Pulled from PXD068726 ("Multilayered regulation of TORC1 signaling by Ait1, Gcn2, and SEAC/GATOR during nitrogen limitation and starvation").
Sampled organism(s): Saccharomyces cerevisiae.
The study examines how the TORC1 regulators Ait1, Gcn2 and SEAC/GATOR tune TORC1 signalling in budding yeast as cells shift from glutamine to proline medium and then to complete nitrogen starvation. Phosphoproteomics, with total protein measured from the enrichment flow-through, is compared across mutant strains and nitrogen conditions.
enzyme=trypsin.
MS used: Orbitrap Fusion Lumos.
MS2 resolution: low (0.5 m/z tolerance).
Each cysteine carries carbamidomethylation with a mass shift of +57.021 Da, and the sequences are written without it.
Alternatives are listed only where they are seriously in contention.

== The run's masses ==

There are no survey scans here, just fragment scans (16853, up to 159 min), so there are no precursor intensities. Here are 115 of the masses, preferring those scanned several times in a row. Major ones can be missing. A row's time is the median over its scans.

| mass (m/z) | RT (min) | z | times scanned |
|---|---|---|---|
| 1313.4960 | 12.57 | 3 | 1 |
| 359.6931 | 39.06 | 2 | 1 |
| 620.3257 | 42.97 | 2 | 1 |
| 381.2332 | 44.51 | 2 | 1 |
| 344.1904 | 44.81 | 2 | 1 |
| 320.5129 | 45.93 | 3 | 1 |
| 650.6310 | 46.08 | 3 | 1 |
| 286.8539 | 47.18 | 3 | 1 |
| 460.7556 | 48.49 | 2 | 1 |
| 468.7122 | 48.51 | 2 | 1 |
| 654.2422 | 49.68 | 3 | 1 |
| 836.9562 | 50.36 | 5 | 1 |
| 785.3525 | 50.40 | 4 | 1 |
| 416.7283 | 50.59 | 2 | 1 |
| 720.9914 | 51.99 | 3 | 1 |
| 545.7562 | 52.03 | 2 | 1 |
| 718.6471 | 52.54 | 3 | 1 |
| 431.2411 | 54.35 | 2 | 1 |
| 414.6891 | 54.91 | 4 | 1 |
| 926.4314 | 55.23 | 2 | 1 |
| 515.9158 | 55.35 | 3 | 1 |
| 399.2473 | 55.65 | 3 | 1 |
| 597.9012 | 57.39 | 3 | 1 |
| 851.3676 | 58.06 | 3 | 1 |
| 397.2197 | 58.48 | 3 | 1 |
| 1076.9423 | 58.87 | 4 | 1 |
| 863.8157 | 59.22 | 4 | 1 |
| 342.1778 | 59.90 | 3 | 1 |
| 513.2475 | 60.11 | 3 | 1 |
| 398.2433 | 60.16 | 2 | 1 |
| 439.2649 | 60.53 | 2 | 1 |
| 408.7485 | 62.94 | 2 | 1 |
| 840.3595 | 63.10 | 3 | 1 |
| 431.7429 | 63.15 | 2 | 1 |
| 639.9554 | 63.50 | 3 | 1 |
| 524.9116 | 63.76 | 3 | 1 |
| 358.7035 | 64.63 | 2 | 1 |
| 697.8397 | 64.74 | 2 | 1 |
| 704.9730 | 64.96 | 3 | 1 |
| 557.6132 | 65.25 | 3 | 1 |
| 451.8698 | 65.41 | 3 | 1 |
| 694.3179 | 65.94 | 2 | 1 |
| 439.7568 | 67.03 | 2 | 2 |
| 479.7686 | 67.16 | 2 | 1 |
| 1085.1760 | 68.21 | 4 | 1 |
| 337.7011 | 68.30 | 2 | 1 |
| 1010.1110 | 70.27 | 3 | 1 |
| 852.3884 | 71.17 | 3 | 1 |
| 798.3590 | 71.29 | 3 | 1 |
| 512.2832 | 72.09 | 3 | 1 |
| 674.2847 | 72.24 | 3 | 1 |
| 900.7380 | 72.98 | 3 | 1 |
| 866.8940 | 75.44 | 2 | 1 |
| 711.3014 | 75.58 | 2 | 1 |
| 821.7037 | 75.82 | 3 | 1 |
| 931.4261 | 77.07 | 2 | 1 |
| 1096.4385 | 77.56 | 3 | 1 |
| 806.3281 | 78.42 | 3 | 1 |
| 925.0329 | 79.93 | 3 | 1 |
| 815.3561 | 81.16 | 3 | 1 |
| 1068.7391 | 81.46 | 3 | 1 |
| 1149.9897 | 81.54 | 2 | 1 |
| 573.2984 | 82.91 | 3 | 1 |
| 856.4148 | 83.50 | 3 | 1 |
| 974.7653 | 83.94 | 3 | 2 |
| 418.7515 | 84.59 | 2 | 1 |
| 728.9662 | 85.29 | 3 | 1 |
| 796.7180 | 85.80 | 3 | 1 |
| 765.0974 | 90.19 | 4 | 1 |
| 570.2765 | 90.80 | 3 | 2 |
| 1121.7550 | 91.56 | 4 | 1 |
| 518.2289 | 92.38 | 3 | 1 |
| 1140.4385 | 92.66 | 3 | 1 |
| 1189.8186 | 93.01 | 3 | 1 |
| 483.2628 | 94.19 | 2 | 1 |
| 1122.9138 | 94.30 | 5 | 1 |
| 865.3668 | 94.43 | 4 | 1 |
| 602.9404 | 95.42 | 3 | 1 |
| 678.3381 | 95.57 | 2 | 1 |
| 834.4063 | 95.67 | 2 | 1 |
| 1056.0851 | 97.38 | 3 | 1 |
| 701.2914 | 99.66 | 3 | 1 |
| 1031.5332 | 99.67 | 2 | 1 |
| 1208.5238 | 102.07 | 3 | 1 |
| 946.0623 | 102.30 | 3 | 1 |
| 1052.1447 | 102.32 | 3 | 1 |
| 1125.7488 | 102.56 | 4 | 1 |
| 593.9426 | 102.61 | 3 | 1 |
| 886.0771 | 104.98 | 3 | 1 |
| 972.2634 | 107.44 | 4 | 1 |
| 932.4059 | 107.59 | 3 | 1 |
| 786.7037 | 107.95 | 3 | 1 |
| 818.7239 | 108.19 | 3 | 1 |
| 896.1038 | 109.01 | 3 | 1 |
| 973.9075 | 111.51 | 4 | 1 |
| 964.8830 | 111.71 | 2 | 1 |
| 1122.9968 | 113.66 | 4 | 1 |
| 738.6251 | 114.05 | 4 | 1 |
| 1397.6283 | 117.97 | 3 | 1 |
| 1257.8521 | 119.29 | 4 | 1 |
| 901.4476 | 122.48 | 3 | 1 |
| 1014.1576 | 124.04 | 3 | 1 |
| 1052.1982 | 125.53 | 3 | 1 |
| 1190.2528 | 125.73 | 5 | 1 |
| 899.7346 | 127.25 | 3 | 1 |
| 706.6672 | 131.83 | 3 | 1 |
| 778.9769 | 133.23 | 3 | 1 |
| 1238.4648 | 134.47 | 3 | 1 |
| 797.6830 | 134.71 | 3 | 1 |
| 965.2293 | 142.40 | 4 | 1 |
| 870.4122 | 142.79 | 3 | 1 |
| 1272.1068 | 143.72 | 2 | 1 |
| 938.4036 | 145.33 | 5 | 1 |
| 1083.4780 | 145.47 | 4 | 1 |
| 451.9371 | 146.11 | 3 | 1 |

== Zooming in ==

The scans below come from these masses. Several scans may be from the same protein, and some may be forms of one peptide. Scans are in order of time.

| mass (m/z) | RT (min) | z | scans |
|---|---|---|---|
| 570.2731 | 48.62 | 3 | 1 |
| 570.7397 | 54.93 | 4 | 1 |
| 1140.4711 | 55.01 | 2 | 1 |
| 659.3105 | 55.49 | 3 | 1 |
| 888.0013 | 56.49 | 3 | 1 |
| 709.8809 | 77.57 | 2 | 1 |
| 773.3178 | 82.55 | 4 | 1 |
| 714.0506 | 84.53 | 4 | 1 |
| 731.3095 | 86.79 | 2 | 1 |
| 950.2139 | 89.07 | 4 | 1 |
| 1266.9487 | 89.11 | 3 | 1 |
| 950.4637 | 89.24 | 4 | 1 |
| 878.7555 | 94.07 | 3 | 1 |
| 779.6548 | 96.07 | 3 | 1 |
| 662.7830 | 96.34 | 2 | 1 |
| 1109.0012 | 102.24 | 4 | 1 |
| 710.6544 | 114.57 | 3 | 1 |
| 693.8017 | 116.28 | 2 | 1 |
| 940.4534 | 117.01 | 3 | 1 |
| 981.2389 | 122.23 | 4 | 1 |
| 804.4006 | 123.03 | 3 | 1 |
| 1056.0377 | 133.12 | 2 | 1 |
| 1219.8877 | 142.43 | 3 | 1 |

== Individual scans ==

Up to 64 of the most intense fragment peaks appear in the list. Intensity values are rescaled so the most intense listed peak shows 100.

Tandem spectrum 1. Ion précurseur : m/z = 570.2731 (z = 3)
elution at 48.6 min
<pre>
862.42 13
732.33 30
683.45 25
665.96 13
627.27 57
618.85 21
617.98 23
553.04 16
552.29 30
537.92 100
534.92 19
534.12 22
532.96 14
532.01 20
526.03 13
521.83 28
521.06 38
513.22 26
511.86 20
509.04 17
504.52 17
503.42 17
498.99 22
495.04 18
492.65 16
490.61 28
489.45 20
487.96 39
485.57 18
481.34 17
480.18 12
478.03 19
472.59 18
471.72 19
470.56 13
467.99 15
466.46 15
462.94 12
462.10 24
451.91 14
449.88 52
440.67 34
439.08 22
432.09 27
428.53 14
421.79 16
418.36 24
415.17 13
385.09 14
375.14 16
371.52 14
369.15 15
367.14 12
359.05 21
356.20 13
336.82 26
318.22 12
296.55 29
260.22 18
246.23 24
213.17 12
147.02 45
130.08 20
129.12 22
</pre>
Fragment assignments: [(147.02, "y1"), (246.23, "y2"), (359.05, "y3"), (732.33, "y6"), (356.20, "b3"), (489.45, "b8^2"), (440.67, "b8-H3PO4^2"), (627.27, "b11-H3PO4^2"), (683.45, "b12-H3PO4^2"), (129.12, "a1 or y1-H2O"), (487.96, "y8^2 or y4"), (537.92, "precursor-H3PO4^3")]
Match: RKAPS[+79.9663]NNEDEEIVK 0.80 / another sequence or form 0.20

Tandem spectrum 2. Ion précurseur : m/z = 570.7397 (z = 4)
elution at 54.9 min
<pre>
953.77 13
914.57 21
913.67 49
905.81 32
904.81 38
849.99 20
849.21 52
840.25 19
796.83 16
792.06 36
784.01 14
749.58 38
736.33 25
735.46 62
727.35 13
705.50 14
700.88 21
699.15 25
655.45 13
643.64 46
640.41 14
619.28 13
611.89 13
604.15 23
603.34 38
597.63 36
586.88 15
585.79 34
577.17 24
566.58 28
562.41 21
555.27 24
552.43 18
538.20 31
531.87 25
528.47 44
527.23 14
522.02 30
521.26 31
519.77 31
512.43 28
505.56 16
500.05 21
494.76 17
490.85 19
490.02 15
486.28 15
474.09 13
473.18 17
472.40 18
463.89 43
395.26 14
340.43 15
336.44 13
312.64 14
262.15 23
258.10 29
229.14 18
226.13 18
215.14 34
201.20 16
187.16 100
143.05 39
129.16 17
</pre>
Fragment assignments: [(262.15, "y2"), (395.26, "y6^2"), (463.89, "y7^2"), (585.79, "y9^2"), (643.64, "y10^2"), (700.88, "y11^2"), (143.05, "b2"), (258.10, "b3"), (486.28, "b5"), (735.46, "y12-H3PO4^2"), (792.06, "y13-H3PO4^2"), (913.67, "y15-H3PO4^2"), (528.47, "y8^2 or y13-H3PO4^3")]
Match: AADVENLS[+79.9663]DDDEHRQNESR 0.99

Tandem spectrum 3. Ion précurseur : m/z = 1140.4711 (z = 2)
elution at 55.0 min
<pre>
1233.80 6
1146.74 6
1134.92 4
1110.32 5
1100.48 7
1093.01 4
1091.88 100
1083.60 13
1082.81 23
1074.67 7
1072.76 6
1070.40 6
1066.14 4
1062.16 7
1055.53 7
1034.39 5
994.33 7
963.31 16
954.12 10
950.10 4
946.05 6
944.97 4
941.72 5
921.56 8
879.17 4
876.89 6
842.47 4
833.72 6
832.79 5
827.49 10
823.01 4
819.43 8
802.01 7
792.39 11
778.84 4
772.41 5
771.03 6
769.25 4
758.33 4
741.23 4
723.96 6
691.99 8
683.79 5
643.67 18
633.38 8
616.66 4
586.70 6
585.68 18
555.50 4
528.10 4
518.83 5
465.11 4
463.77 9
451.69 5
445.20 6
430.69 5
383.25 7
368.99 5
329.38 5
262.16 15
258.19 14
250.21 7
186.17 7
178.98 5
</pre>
Same neutral mass as scan 2, in a different charge state and at about the same time. Shared peaks include scan 2's b3, y2, y9^2 and y10^2.
Fragment assignments: [(262.16, "y2"), (633.38, "y5"), (1055.53, "y8"), (585.68, "y9^2"), (643.67, "y10^2"), (258.19, "b3"), (1110.32, "b10"), (772.41, "y6-NH3"), (691.99, "y11-H2O^2"), (963.31, "y16-H3PO4^2"), (329.38, "a4"), (1091.88, "precursor-H3PO4^2")]
Match: AADVENLS[+79.9663]DDDEHRQNESR 0.90

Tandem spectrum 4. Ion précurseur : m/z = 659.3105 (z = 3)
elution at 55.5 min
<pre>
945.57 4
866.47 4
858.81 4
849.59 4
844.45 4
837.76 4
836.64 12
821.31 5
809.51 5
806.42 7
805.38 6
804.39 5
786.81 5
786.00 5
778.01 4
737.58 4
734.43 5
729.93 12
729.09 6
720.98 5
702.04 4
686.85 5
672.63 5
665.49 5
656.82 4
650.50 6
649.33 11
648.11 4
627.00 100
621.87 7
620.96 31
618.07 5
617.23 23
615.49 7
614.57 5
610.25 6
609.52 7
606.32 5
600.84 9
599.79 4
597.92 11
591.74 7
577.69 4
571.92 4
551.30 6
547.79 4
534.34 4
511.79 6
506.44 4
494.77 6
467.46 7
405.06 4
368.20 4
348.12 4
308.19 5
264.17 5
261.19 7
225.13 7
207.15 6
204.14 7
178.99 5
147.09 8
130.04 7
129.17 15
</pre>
Fragment assignments: [(147.09, "y1"), (204.14, "y2"), (261.19, "y3"), (348.12, "y4"), (734.43, "y8"), (945.57, "y10"), (551.30, "y11^2"), (836.64, "y16^2"), (129.17, "y1-H2O"), (597.92, "y17-H2O^3"), (207.15, "b2-H3PO4"), (308.19, "b3-H3PO4"), (467.46, "b8-H3PO4^2"), (686.85, "b12-H3PO4^2"), (737.58, "b13-H3PO4^2"), (809.51, "b15-H3PO4^2"), (866.47, "b17-H3PO4^2"), (627.00, "precursor-H3PO4^3")]
Match: S[+79.9663]HTINLERPNNNTGSGGK 0.55 / SHT[+79.9663]INLERPNNNTGSGGK 0.40
Too few site-determining ions to place the modification firmly.

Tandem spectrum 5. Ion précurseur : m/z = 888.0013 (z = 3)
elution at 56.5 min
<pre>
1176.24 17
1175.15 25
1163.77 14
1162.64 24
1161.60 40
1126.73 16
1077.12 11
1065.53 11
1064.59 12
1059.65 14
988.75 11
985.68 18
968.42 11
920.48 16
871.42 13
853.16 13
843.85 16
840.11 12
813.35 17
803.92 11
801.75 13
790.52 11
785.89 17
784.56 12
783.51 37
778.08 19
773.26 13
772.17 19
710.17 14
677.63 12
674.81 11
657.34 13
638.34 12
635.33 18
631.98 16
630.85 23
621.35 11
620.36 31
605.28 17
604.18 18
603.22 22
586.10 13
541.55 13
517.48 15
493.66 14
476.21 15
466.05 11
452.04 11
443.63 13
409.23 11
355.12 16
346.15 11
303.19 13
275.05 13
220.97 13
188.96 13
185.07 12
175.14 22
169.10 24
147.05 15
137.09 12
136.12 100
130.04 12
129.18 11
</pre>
Fragment assignments: [(175.14, "y1"), (303.19, "y2"), (603.22, "y4"), (783.51, "y19-H2O^3"), (635.33, "b10^2 or b5-H2O"), (136.12, "Imm-Y")]
Match: ES[+79.9663]PVCERDESDEDNDSDHYQR 0.60 / ESPVCERDES[+79.9663]DEDNDSDHYQR 0.20 / ESPVCERDESDEDNDS[+79.9663]DHYQR 0.10
Too few site-determining ions to place the modification firmly.

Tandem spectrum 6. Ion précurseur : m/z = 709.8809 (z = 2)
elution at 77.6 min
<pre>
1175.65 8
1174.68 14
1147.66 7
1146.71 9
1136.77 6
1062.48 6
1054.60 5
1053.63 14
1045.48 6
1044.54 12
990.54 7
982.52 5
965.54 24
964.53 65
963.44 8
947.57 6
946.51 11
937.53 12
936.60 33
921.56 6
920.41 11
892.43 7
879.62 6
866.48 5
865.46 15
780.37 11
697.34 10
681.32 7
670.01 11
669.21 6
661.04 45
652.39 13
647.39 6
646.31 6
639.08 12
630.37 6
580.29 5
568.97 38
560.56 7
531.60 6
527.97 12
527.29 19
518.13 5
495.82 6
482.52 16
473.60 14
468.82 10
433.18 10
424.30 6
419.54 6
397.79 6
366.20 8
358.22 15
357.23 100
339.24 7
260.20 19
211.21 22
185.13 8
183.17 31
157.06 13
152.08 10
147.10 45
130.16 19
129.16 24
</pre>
Fragment assignments: [(147.10, "y1"), (260.20, "y2"), (357.23, "y3"), (1053.63, "y9"), (527.29, "y9^2"), (185.13, "b2"), (366.20, "b3"), (963.44, "b8"), (1062.48, "b9"), (129.16, "y1-H2O"), (339.24, "y3-H2O"), (1136.77, "y10-H3PO4"), (568.97, "y10-H3PO4^2"), (865.46, "b8-H3PO4"), (946.51, "b8-NH3"), (433.18, "b8-H3PO4^2"), (964.53, "b9-H3PO4"), (1044.54, "b9-H2O"), (1174.68, "b11-H3PO4"), (157.06, "a2"), (661.04, "precursor-H3PO4^2"), (358.22, "y3 M+1"), (866.48, "b8-H3PO4 M+1"), (947.57, "b8-NH3 M+1"), (965.54, "b9-H3PO4 M+1"), (1054.60, "y9 M+1"), (1175.65, "b11-H3PO4 M+1")]
Match: ALT[+79.9663]PERNTVPLK 0.99

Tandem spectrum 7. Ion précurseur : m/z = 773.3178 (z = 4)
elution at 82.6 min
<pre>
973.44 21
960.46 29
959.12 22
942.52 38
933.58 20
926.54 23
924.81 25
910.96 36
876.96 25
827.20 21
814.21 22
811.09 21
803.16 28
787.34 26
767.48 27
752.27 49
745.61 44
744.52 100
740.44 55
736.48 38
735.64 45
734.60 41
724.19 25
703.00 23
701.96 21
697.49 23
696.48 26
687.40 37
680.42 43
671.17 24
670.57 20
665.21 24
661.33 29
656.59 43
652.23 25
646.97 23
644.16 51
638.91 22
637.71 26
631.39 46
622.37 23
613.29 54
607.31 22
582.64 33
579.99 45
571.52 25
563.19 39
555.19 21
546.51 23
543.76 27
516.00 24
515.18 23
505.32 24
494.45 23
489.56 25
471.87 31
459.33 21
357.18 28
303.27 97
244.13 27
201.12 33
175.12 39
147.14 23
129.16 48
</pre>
Fragment assignments: [(175.12, "y1"), (303.27, "y2"), (515.18, "y4"), (644.16, "y5"), (494.45, "y8^2"), (613.29, "y10^2"), (752.27, "y12^2"), (803.16, "y13^2"), (910.96, "y15-H3PO4^2"), (661.33, "b6-H3PO4")]
Match: KYENGS[+79.9663]PSDIS[+79.9663]FTYDTHNNDEPDKR picked at isotope +1 0.70 / KYENGS[+79.9663]PSDISFT[+79.9663]YDTHNNDEPDKR picked at isotope +1 0.15 / KYENGSPS[+79.9663]DIS[+79.9663]FTYDTHNNDEPDKR picked at isotope +1 0.05
Too few site-determining ions to place the modification firmly.

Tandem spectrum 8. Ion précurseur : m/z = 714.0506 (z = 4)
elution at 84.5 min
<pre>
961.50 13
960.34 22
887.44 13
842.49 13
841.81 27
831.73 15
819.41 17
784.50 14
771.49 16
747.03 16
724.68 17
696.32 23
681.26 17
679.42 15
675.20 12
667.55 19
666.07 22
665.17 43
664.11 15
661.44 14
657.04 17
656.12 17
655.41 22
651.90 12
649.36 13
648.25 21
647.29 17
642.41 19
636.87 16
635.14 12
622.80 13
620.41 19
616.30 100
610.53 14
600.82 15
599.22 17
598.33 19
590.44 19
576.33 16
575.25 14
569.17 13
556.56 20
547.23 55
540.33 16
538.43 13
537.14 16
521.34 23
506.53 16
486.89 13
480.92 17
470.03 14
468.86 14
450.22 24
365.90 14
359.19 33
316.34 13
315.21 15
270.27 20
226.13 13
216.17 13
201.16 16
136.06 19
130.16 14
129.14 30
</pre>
Fragment assignments: no ion series assigned
Match: no reliable match

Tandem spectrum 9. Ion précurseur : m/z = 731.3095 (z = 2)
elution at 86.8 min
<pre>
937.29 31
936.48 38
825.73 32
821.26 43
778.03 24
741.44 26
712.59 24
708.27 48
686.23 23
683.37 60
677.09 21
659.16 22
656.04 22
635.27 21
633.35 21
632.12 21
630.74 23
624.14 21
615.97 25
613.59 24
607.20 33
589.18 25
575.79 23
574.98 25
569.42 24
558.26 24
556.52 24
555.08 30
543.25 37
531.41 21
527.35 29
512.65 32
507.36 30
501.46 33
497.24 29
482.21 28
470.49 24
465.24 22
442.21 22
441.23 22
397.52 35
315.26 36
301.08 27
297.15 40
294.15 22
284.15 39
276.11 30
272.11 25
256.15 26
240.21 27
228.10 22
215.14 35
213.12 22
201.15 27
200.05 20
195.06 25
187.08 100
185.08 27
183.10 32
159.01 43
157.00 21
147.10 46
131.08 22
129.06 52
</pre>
Fragment assignments: [(147.10, "y1"), (276.11, "y2"), (607.20, "y5"), (708.27, "y6"), (821.26, "y7"), (936.48, "y8"), (159.01, "b2"), (129.06, "y1-H2O"), (589.18, "y5-H2O"), (228.10, "b3-H3PO4"), (543.25, "b6-H3PO4"), (131.08, "a2")]
Match: SAS[+79.9663]SLDLTSDEEK 0.60 / SASS[+79.9663]LDLTSDEEK 0.25 / S[+79.9663]ASSLDLTSDEEK 0.15
Too few site-determining ions to place the modification firmly.

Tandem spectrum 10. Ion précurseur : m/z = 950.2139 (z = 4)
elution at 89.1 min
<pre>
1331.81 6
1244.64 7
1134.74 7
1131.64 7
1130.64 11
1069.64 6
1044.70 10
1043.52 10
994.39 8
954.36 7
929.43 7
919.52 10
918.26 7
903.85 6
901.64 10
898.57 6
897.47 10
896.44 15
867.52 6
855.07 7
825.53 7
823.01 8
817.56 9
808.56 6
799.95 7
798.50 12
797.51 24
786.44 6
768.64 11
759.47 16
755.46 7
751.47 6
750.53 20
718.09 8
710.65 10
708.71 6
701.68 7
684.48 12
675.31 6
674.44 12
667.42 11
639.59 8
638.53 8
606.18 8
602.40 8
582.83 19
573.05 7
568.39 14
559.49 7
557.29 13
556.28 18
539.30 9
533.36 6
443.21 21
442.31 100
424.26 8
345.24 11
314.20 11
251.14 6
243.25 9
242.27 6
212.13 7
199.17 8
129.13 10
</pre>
Fragment assignments: [(345.24, "y3"), (442.31, "y4"), (556.28, "y5"), (684.48, "y6"), (797.51, "y7"), (896.44, "y8"), (1043.52, "y9"), (1130.64, "y10"), (1244.64, "y11"), (1331.81, "y12"), (674.44, "b12^2"), (718.09, "b13^2"), (768.64, "b14^2"), (867.52, "b16^2"), (129.13, "y1-H2O"), (424.26, "y4-H2O"), (539.30, "y5-NH3"), (667.42, "y6-NH3"), (212.13, "b2-H2O"), (533.36, "b10-H3PO4^2"), (1134.74, "b22-H3PO4^2"), (443.21, "y4 M+1"), (798.50, "y7 M+1"), (897.47, "y8 M+1"), (1131.64, "y10 M+1")]
Match: KTSNS[+79.9663]NLNSHLASTPTTSTNQTTSNSFVLQNPPTK 0.30 / KTS[+79.9663]NSNLNSHLASTPTTSTNQTTSNSFVLQNPPTK 0.25 / KT[+79.9663]SNSNLNSHLASTPTTSTNQTTSNSFVLQNPPTK 0.25 / KTSNSNLNS[+79.9663]HLASTPTTSTNQTTSNSFVLQNPPTK 0.05
Too few site-determining ions to place the modification firmly.

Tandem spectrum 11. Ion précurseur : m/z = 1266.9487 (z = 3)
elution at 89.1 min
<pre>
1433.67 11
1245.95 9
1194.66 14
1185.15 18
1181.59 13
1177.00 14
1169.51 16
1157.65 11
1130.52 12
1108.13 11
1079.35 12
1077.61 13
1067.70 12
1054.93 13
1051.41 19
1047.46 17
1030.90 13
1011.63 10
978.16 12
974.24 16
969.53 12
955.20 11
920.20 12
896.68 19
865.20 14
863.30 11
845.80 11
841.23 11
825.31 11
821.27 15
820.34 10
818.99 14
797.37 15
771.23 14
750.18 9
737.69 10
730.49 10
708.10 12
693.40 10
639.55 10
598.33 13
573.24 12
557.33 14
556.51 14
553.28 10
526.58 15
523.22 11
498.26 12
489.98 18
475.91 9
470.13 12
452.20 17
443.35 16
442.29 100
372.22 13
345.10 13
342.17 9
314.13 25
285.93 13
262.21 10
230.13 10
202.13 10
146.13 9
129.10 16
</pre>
Fragment assignments: [(345.10, "y3"), (442.29, "y4"), (556.51, "y5"), (896.68, "y8"), (1130.52, "y10"), (230.13, "b2"), (598.33, "b5"), (825.31, "b7"), (129.10, "y1-H2O"), (1185.15, "b23-H3PO4^2"), (202.13, "a2"), (797.37, "y7 or a7"), (443.35, "y4 M+1")]
Match: KTS[+79.9663]NSNLNSHLASTPTTSTNQTTSNSFVLQNPPTK picked at isotope +1 0.30 / KTSNS[+79.9663]NLNSHLASTPTTSTNQTTSNSFVLQNPPTK picked at isotope +1 0.20 / KT[+79.9663]SNSNLNSHLASTPTTSTNQTTSNSFVLQNPPTK picked at isotope +1 0.10 / KTS[+79.9663]NSNLNSHLASTPTTSTNQTTSN[+0.9840]SFVLQNPPTK 0.05 / another sequence or form 0.35

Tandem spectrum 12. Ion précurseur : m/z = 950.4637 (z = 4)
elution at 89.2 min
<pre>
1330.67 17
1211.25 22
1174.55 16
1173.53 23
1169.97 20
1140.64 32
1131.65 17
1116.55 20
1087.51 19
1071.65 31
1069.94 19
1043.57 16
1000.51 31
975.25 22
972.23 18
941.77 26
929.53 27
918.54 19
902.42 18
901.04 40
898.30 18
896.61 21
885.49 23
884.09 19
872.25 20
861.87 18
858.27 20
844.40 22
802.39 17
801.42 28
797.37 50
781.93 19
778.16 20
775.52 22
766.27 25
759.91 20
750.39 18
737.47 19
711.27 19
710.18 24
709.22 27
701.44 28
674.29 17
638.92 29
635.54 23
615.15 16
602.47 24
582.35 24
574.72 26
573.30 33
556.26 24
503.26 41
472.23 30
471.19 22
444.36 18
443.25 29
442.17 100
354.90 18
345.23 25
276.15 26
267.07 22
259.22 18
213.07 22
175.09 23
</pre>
Fragment assignments: [(345.23, "y3"), (442.17, "y4"), (556.26, "y5"), (797.37, "y7"), (896.61, "y8"), (1043.57, "y9"), (582.35, "b10^2"), (638.92, "b11^2"), (674.29, "b12^2"), (213.07, "b2-NH3"), (443.25, "y4 M+1")]
Match: KTSNS[+79.9663]NLNSHLASTPTTSTNQTTSNSFVLQNPPTK picked at isotope +1 0.20 / KTSNSNLNS[+79.9663]HLASTPTTSTNQTTSNSFVLQNPPTK picked at isotope +1 0.15 / KTS[+79.9663]NSNLNSHLASTPTTSTNQTTSNSFVLQNPPTK picked at isotope +1 0.15 / KTSNSNLNSHLAST[+79.9663]PTTSTNQTTSNSFVLQNPPTK picked at isotope +1 0.10 / another sequence or form 0.40
Too few site-determining ions to place the modification firmly.

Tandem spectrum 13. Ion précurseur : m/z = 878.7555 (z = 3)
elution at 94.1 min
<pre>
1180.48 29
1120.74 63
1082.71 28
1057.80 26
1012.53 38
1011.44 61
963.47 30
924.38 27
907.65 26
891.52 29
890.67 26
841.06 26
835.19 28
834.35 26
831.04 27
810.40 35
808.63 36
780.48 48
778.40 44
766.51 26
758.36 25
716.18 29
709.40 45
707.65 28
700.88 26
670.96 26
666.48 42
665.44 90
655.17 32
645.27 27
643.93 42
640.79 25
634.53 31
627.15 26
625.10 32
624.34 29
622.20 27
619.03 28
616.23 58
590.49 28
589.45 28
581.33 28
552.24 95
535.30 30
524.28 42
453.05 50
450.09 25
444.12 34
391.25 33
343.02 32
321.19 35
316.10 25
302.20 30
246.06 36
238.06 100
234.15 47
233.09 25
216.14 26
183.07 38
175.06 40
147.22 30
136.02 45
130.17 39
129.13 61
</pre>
Fragment assignments: [(147.22, "y1"), (234.15, "y2"), (321.19, "y3"), (622.20, "y6"), (810.40, "y8"), (924.38, "y9"), (1011.44, "y10"), (590.49, "y12^2"), (316.10, "b3"), (552.24, "b5"), (665.44, "b6"), (778.40, "b7"), (891.52, "b8"), (1120.74, "b10"), (645.27, "b12^2"), (963.47, "b18^2"), (129.13, "y1-H2O"), (216.14, "y2-H2O"), (581.33, "y12-H2O^2"), (766.51, "y16-H3PO4^2"), (709.40, "y7 or y14^2"), (666.48, "b6 M+1"), (1012.53, "y10 M+1")]
Match: VESHVIILNDPAS[+79.9663]PASNTSEATSSK 0.98

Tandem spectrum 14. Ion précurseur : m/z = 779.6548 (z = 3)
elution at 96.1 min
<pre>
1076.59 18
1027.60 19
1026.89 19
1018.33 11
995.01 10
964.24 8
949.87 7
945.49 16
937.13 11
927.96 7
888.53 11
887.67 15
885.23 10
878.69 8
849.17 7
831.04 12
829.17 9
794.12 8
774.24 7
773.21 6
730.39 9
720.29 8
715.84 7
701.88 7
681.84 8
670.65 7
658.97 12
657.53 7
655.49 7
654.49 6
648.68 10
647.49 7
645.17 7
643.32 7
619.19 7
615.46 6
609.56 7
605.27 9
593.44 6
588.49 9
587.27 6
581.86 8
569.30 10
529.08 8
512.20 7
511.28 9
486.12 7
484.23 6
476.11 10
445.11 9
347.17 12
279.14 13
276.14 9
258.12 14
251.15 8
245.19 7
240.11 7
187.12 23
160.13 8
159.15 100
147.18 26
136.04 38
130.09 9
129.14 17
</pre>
Fragment assignments: [(147.18, "y1"), (276.14, "y2"), (347.17, "y3"), (476.11, "y4"), (605.27, "y5"), (720.29, "y6"), (964.24, "y8"), (831.04, "y13^2"), (937.13, "y15^2"), (187.12, "b2"), (129.14, "y1-H2O"), (258.12, "y2-H2O"), (587.27, "y5-H2O"), (927.96, "y15-H2O^2"), (945.49, "y16-H3PO4^2"), (1026.89, "y17-H3PO4^2"), (159.15, "a2"), (136.04, "Imm-Y")]
Match: SVYDVLRT[+79.9663]EDDDEDEEAEK 0.99

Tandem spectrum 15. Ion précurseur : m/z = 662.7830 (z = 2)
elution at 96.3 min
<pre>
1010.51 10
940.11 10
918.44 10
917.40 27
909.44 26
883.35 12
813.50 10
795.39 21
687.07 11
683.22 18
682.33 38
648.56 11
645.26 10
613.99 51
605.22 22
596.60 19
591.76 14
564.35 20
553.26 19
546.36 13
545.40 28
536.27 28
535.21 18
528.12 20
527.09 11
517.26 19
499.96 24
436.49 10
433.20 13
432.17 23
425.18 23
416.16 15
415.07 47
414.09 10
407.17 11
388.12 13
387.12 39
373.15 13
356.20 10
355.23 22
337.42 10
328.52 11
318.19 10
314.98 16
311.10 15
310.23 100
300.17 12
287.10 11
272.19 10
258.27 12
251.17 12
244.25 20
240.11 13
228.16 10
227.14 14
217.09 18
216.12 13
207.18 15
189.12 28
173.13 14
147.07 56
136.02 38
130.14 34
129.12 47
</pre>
Fragment assignments: [(147.07, "y1"), (310.23, "y2"), (425.18, "y3"), (553.26, "y4"), (682.33, "y5"), (795.39, "y6"), (909.44, "y7"), (1010.51, "y8"), (314.98, "b2"), (416.16, "b3"), (129.12, "y1-H2O"), (407.17, "y3-H2O"), (535.21, "y4-H2O"), (536.27, "y4-NH3"), (217.09, "b2-H3PO4"), (318.19, "b3-H3PO4"), (432.17, "b4-H3PO4"), (883.35, "b7-NH3"), (917.40, "b8-H3PO4"), (287.10, "a2"), (613.99, "precursor-H3PO4^2"), (136.02, "Imm-Y"), (683.22, "y5 M+1"), (918.44, "b8-H3PO4 M+1")]
Match: S[+79.9663]FTNIEQDYK 0.99

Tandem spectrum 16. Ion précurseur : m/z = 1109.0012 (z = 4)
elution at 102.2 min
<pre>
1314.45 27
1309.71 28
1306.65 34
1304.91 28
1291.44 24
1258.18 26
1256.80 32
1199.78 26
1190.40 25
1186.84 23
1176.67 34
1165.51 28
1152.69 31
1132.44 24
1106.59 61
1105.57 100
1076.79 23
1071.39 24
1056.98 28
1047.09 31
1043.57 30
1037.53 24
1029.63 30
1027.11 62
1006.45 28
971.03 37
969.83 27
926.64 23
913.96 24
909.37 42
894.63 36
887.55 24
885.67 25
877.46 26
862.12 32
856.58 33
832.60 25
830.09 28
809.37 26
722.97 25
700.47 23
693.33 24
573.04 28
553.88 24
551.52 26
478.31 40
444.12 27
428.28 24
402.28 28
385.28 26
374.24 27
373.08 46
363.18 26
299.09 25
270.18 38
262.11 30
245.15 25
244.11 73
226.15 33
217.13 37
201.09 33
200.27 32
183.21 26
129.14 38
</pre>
Fragment assignments: no ion series assigned
Match: no confident match

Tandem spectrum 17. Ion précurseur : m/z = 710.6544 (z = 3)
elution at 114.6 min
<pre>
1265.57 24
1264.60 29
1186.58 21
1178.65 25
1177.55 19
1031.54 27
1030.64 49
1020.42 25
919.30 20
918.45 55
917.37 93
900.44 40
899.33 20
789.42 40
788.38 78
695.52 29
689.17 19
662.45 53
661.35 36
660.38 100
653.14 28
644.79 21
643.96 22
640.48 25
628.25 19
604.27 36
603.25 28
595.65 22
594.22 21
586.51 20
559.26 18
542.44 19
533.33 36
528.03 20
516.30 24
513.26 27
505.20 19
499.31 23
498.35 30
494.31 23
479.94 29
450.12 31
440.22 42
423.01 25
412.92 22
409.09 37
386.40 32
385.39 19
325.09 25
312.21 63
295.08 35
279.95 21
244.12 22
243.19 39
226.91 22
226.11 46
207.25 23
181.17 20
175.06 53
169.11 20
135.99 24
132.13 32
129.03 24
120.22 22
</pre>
Fragment assignments: [(175.06, "y1"), (312.21, "y2"), (440.22, "y3"), (603.25, "y4"), (660.38, "y5"), (788.38, "y6"), (917.37, "y7"), (1030.64, "y8"), (1177.55, "y9"), (1264.60, "y10"), (689.17, "y11^2"), (498.35, "y12^3"), (243.19, "b2"), (899.33, "y7-H2O"), (226.11, "b2-NH3"), (120.22, "Imm-F"), (135.99, "Imm-Y"), (661.35, "y5 M+1"), (789.42, "y6 M+1"), (918.45, "y7 M+1"), (1031.54, "y8 M+1"), (1265.57, "y10 M+1")]
Match: NQS[+79.9663]VEDLSFLEQGYQHR 0.98

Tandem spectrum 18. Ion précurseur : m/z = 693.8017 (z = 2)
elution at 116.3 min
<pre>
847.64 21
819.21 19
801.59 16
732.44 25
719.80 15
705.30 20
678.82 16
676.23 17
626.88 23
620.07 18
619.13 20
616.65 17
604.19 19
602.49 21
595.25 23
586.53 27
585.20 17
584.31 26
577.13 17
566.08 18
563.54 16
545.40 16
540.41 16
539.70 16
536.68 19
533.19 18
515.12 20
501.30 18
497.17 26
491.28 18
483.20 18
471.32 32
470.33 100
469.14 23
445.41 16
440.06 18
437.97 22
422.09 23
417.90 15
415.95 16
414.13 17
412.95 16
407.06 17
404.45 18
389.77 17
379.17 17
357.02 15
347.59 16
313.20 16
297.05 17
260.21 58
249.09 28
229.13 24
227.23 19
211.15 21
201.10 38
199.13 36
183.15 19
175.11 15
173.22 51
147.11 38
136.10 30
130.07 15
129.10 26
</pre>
Fragment assignments: [(147.11, "y1"), (260.21, "y2"), (470.33, "y4"), (732.44, "y6"), (201.10, "b2"), (129.10, "y1-H2O"), (183.15, "b2-H2O"), (407.06, "b4-H2O"), (819.21, "b8-H3PO4"), (173.22, "a2"), (471.32, "y4 M+1")]
Match: AES[+79.9663]GDDFDPILK 0.99

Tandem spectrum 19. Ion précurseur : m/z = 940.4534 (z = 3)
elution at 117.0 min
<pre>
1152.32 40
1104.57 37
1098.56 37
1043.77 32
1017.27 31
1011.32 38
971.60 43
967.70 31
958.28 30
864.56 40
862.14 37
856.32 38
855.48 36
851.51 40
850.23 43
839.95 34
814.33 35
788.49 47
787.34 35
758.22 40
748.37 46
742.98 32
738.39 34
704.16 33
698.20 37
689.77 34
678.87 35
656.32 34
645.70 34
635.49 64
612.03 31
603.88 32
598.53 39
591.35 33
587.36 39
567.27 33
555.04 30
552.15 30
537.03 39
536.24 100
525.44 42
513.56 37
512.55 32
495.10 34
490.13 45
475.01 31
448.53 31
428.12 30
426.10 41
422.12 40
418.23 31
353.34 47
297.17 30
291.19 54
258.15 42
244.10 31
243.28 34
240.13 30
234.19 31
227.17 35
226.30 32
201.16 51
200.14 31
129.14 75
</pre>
Fragment assignments: [(234.19, "y2"), (291.19, "y3"), (422.12, "y4"), (536.24, "y5"), (748.37, "y7"), (1104.57, "y10"), (839.95, "y16^2"), (258.15, "b2"), (129.14, "y1-H2O"), (240.13, "b2-H2O"), (297.17, "b5-H2O^2")]
Match: EKSVS[+79.9663]LELSSIDSSATNQNLVNMGSK picked at isotope +1 0.50 / EKS[+79.9663]VSLELSSIDSSATNQNLVNMGSK picked at isotope +1 0.40
Too few site-determining ions to place the modification firmly.

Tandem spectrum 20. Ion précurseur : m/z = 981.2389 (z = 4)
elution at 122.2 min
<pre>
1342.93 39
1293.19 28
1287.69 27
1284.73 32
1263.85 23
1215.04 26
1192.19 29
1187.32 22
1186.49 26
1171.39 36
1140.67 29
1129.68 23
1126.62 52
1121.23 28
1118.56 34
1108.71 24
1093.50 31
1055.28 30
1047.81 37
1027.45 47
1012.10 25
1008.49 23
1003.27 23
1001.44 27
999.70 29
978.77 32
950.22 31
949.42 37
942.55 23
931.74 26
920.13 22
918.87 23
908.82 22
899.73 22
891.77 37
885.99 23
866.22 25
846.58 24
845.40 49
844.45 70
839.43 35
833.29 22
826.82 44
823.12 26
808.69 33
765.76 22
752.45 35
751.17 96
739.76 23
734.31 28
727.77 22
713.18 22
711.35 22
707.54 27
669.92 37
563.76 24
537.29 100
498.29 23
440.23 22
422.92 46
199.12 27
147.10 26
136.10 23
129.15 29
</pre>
Fragment assignments: [(440.23, "y4"), (537.29, "y5"), (844.45, "y8"), (422.92, "y8^2"), (949.42, "y17^2"), (978.77, "y26^3"), (199.12, "b2"), (1126.62, "b10"), (1293.19, "b23^2"), (1342.93, "b24^2"), (1027.45, "y10-H3PO4"), (1140.67, "y11-H3PO4"), (563.76, "b10^2 or y10^2"), (1129.68, "y21-H3PO4^2 or b30^3"), (136.10, "Imm-Y"), (845.40, "y8 M+1")]
Match: TPFQLIDSSHSQQPHYASPQYTAVLNS[+79.9663]PPLPPPAR 0.80 / another sequence or form 0.20

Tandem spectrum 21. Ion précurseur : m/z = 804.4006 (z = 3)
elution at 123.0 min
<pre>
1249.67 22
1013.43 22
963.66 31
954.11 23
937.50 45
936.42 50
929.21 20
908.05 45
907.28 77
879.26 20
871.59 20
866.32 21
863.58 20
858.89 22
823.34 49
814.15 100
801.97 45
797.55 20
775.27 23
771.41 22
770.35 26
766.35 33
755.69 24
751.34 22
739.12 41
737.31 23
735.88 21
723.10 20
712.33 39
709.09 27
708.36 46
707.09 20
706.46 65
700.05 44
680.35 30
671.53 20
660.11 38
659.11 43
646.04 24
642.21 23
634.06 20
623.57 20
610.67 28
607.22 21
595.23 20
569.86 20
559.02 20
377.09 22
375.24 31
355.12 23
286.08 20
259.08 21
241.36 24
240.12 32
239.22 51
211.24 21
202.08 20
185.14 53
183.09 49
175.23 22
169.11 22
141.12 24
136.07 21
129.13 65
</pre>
Fragment assignments: [(175.23, "y1"), (375.24, "y3"), (708.36, "y6"), (823.34, "y7"), (936.42, "y8"), (129.13, "b2^2"), (801.97, "y14-H3PO4^2"), (239.22, "b2-H2O"), (1249.67, "b11-H3PO4"), (355.12, "b3-NH3 or y6^2"), (907.28, "y15^2 or y16-H3PO4^2")]
Match: QKDEPIWVS[+79.9663]PSKIDFADLSR 0.80 / QKDEPIWVSPS[+79.9663]KIDFADLSR 0.15
Too few site-determining ions to place the modification firmly.

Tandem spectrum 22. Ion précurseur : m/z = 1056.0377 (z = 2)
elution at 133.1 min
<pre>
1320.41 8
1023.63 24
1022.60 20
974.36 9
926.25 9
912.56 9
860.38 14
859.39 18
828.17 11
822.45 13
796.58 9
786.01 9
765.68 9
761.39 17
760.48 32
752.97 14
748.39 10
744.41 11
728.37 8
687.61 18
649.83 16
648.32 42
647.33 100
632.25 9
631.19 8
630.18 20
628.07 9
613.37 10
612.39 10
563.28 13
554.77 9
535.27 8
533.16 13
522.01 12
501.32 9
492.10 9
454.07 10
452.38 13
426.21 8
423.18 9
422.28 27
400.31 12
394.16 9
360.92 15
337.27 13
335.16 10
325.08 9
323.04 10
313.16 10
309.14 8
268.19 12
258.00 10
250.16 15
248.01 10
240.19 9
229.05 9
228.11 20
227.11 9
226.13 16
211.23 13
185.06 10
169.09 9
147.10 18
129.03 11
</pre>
Fragment assignments: [(147.10, "y1"), (248.01, "y2"), (335.16, "y3"), (422.28, "y4"), (647.33, "y6"), (760.48, "y7"), (859.39, "y8"), (1022.60, "y9"), (228.11, "b2"), (129.03, "y1-H2O"), (533.16, "y5-NH3"), (211.23, "b2-NH3"), (426.21, "b4-H3PO4"), (748.39, "b7-NH3"), (423.18, "y4 M+1"), (648.32, "y6 M+1"), (761.39, "y7 M+1")]
Match: VQES[+79.9663]PSGPLIYVLPQSSTK picked at isotope +1 0.85 / VQESPS[+79.9663]GPLIYVLPQSSTK picked at isotope +1 0.15
Too few site-determining ions to place the modification firmly.

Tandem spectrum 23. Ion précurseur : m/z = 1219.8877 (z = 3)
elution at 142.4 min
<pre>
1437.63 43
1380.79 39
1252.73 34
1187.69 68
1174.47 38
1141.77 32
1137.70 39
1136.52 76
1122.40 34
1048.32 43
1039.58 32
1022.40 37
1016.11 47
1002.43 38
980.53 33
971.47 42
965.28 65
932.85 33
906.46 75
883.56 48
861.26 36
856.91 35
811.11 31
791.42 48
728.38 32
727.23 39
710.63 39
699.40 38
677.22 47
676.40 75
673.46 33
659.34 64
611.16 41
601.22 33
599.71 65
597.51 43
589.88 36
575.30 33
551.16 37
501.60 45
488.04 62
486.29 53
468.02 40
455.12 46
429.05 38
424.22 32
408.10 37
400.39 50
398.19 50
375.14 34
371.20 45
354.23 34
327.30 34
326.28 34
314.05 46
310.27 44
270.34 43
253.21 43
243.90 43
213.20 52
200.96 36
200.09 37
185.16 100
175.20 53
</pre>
Fragment assignments: [(175.20, "y1"), (575.30, "y5"), (676.40, "y6"), (791.42, "y7"), (906.46, "y8"), (1136.52, "y10"), (1437.63, "y13"), (213.20, "b2"), (326.28, "b3"), (185.16, "a2"), (1187.69, "precursor-H3PO4^3"), (1137.70, "y10 M+1")]
Match: IVIT[+79.9663]PSVSDAQSQALAITDDDGEDDDDDTSSILR 0.35 / IVITPSVSDAQSQALAIT[+79.9663]DDDGEDDDDDTSSILR 0.20 / IVITPSVS[+79.9663]DAQSQALAITDDDGEDDDDDTSSILR 0.15 / IVITPS[+79.9663]VSDAQSQALAITDDDGEDDDDDTSSILR 0.15 / another sequence or form 0.15
Too few site-determining ions to place the modification firmly.

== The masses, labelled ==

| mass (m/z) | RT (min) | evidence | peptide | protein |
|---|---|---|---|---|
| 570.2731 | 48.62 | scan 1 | RKAPS[+79.9663]NNEDEEIVK (uncertain) | KRE29, if the peptide is right |
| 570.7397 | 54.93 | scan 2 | AADVENLS[+79.9663]DDDEHRQNESR | BUD3 |
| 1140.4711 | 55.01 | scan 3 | AADVENLS[+79.9663]DDDEHRQNESR | BUD3 |
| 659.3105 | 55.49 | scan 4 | S[+79.9663]HTINLERPNNNTGSGGK (site uncertain) | ATG20 |
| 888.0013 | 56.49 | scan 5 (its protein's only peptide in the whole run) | ES[+79.9663]PVCERDESDEDNDSDHYQR (site uncertain) | UGX2 (rests on one peptide) |
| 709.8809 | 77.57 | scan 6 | ALT[+79.9663]PERNTVPLK | BUD3 |
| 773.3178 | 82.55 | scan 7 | KYENGS[+79.9663]PSDIS[+79.9663]FTYDTHNNDEPDKR picked at isotope +1 (site uncertain) | BUD3 |
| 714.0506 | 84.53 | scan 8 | unknown | - |
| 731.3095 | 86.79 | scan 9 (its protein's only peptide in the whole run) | SAS[+79.9663]SLDLTSDEEK (site uncertain) | PSD1 (rests on one peptide) |
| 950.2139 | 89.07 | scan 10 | KTSNS[+79.9663]NLNSHLASTPTTSTNQTTSNSFVLQNPPTK (site uncertain) | ZRG8 |
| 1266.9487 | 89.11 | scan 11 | KTS[+79.9663]NSNLNSHLASTPTTSTNQTTSNSFVLQNPPTK picked at isotope +1 (only a guess) | ZRG8, if the peptide is right |
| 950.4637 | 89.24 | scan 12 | KTSNS[+79.9663]NLNSHLASTPTTSTNQTTSNSFVLQNPPTK picked at isotope +1 (only a guess) | ZRG8, if the peptide is right |
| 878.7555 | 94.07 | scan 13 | VESHVIILNDPAS[+79.9663]PASNTSEATSSK | ZRG8 |
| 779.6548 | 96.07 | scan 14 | SVYDVLRT[+79.9663]EDDDEDEEAEK | TIF3 |
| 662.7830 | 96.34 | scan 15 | S[+79.9663]FTNIEQDYK | ATG20 |
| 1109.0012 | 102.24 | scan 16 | unknown | - |
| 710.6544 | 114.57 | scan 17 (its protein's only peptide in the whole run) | NQS[+79.9663]VEDLSFLEQGYQHR | STV1 (rests on one peptide) |
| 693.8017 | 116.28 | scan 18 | AES[+79.9663]GDDFDPILK | KRE29 |
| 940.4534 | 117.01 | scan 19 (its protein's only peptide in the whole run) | EKSVS[+79.9663]LELSSIDSSATNQNLVNMGSK picked at isotope +1 (site uncertain) | GCD10 (rests on one peptide) |
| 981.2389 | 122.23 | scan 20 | TPFQLIDSSHSQQPHYASPQYTAVLNS[+79.9663]PPLPPPAR (uncertain) | ZRG8, if the peptide is right |
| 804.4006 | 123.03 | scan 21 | QKDEPIWVS[+79.9663]PSKIDFADLSR (site uncertain) | BUD3 |
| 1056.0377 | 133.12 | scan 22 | VQES[+79.9663]PSGPLIYVLPQSSTK picked at isotope +1 (site uncertain) | BUD3 |
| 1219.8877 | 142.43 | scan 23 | IVIT[+79.9663]PSVSDAQSQALAITDDDGEDDDDDTSSILR (only a guess) | ZRG8, if the peptide is right |

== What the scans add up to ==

- Scans 2, 3, 6, 7, 21 and 22: 5 peptides of Bud site selection protein 3 (BUD3, P25558). These scans cover residues 1068-1086, 1380-1404, 1512-1530, 1541-1560 and 1564-1575 of its 1636 residues.
- Scans 4 and 15: 2 peptides of Autophagy-related protein 20 (ATG20, Q07528). These scans cover residues 363-372 and 515-532 of its 640 residues.
- Scans 10 and 13: 2 peptides of Zinc-regulated protein 8 (ZRG8, P40021). These scans cover residues 81-115 and 180-204 of its 1076 residues. Scans 11, 12, 20 and 23 may belong here too.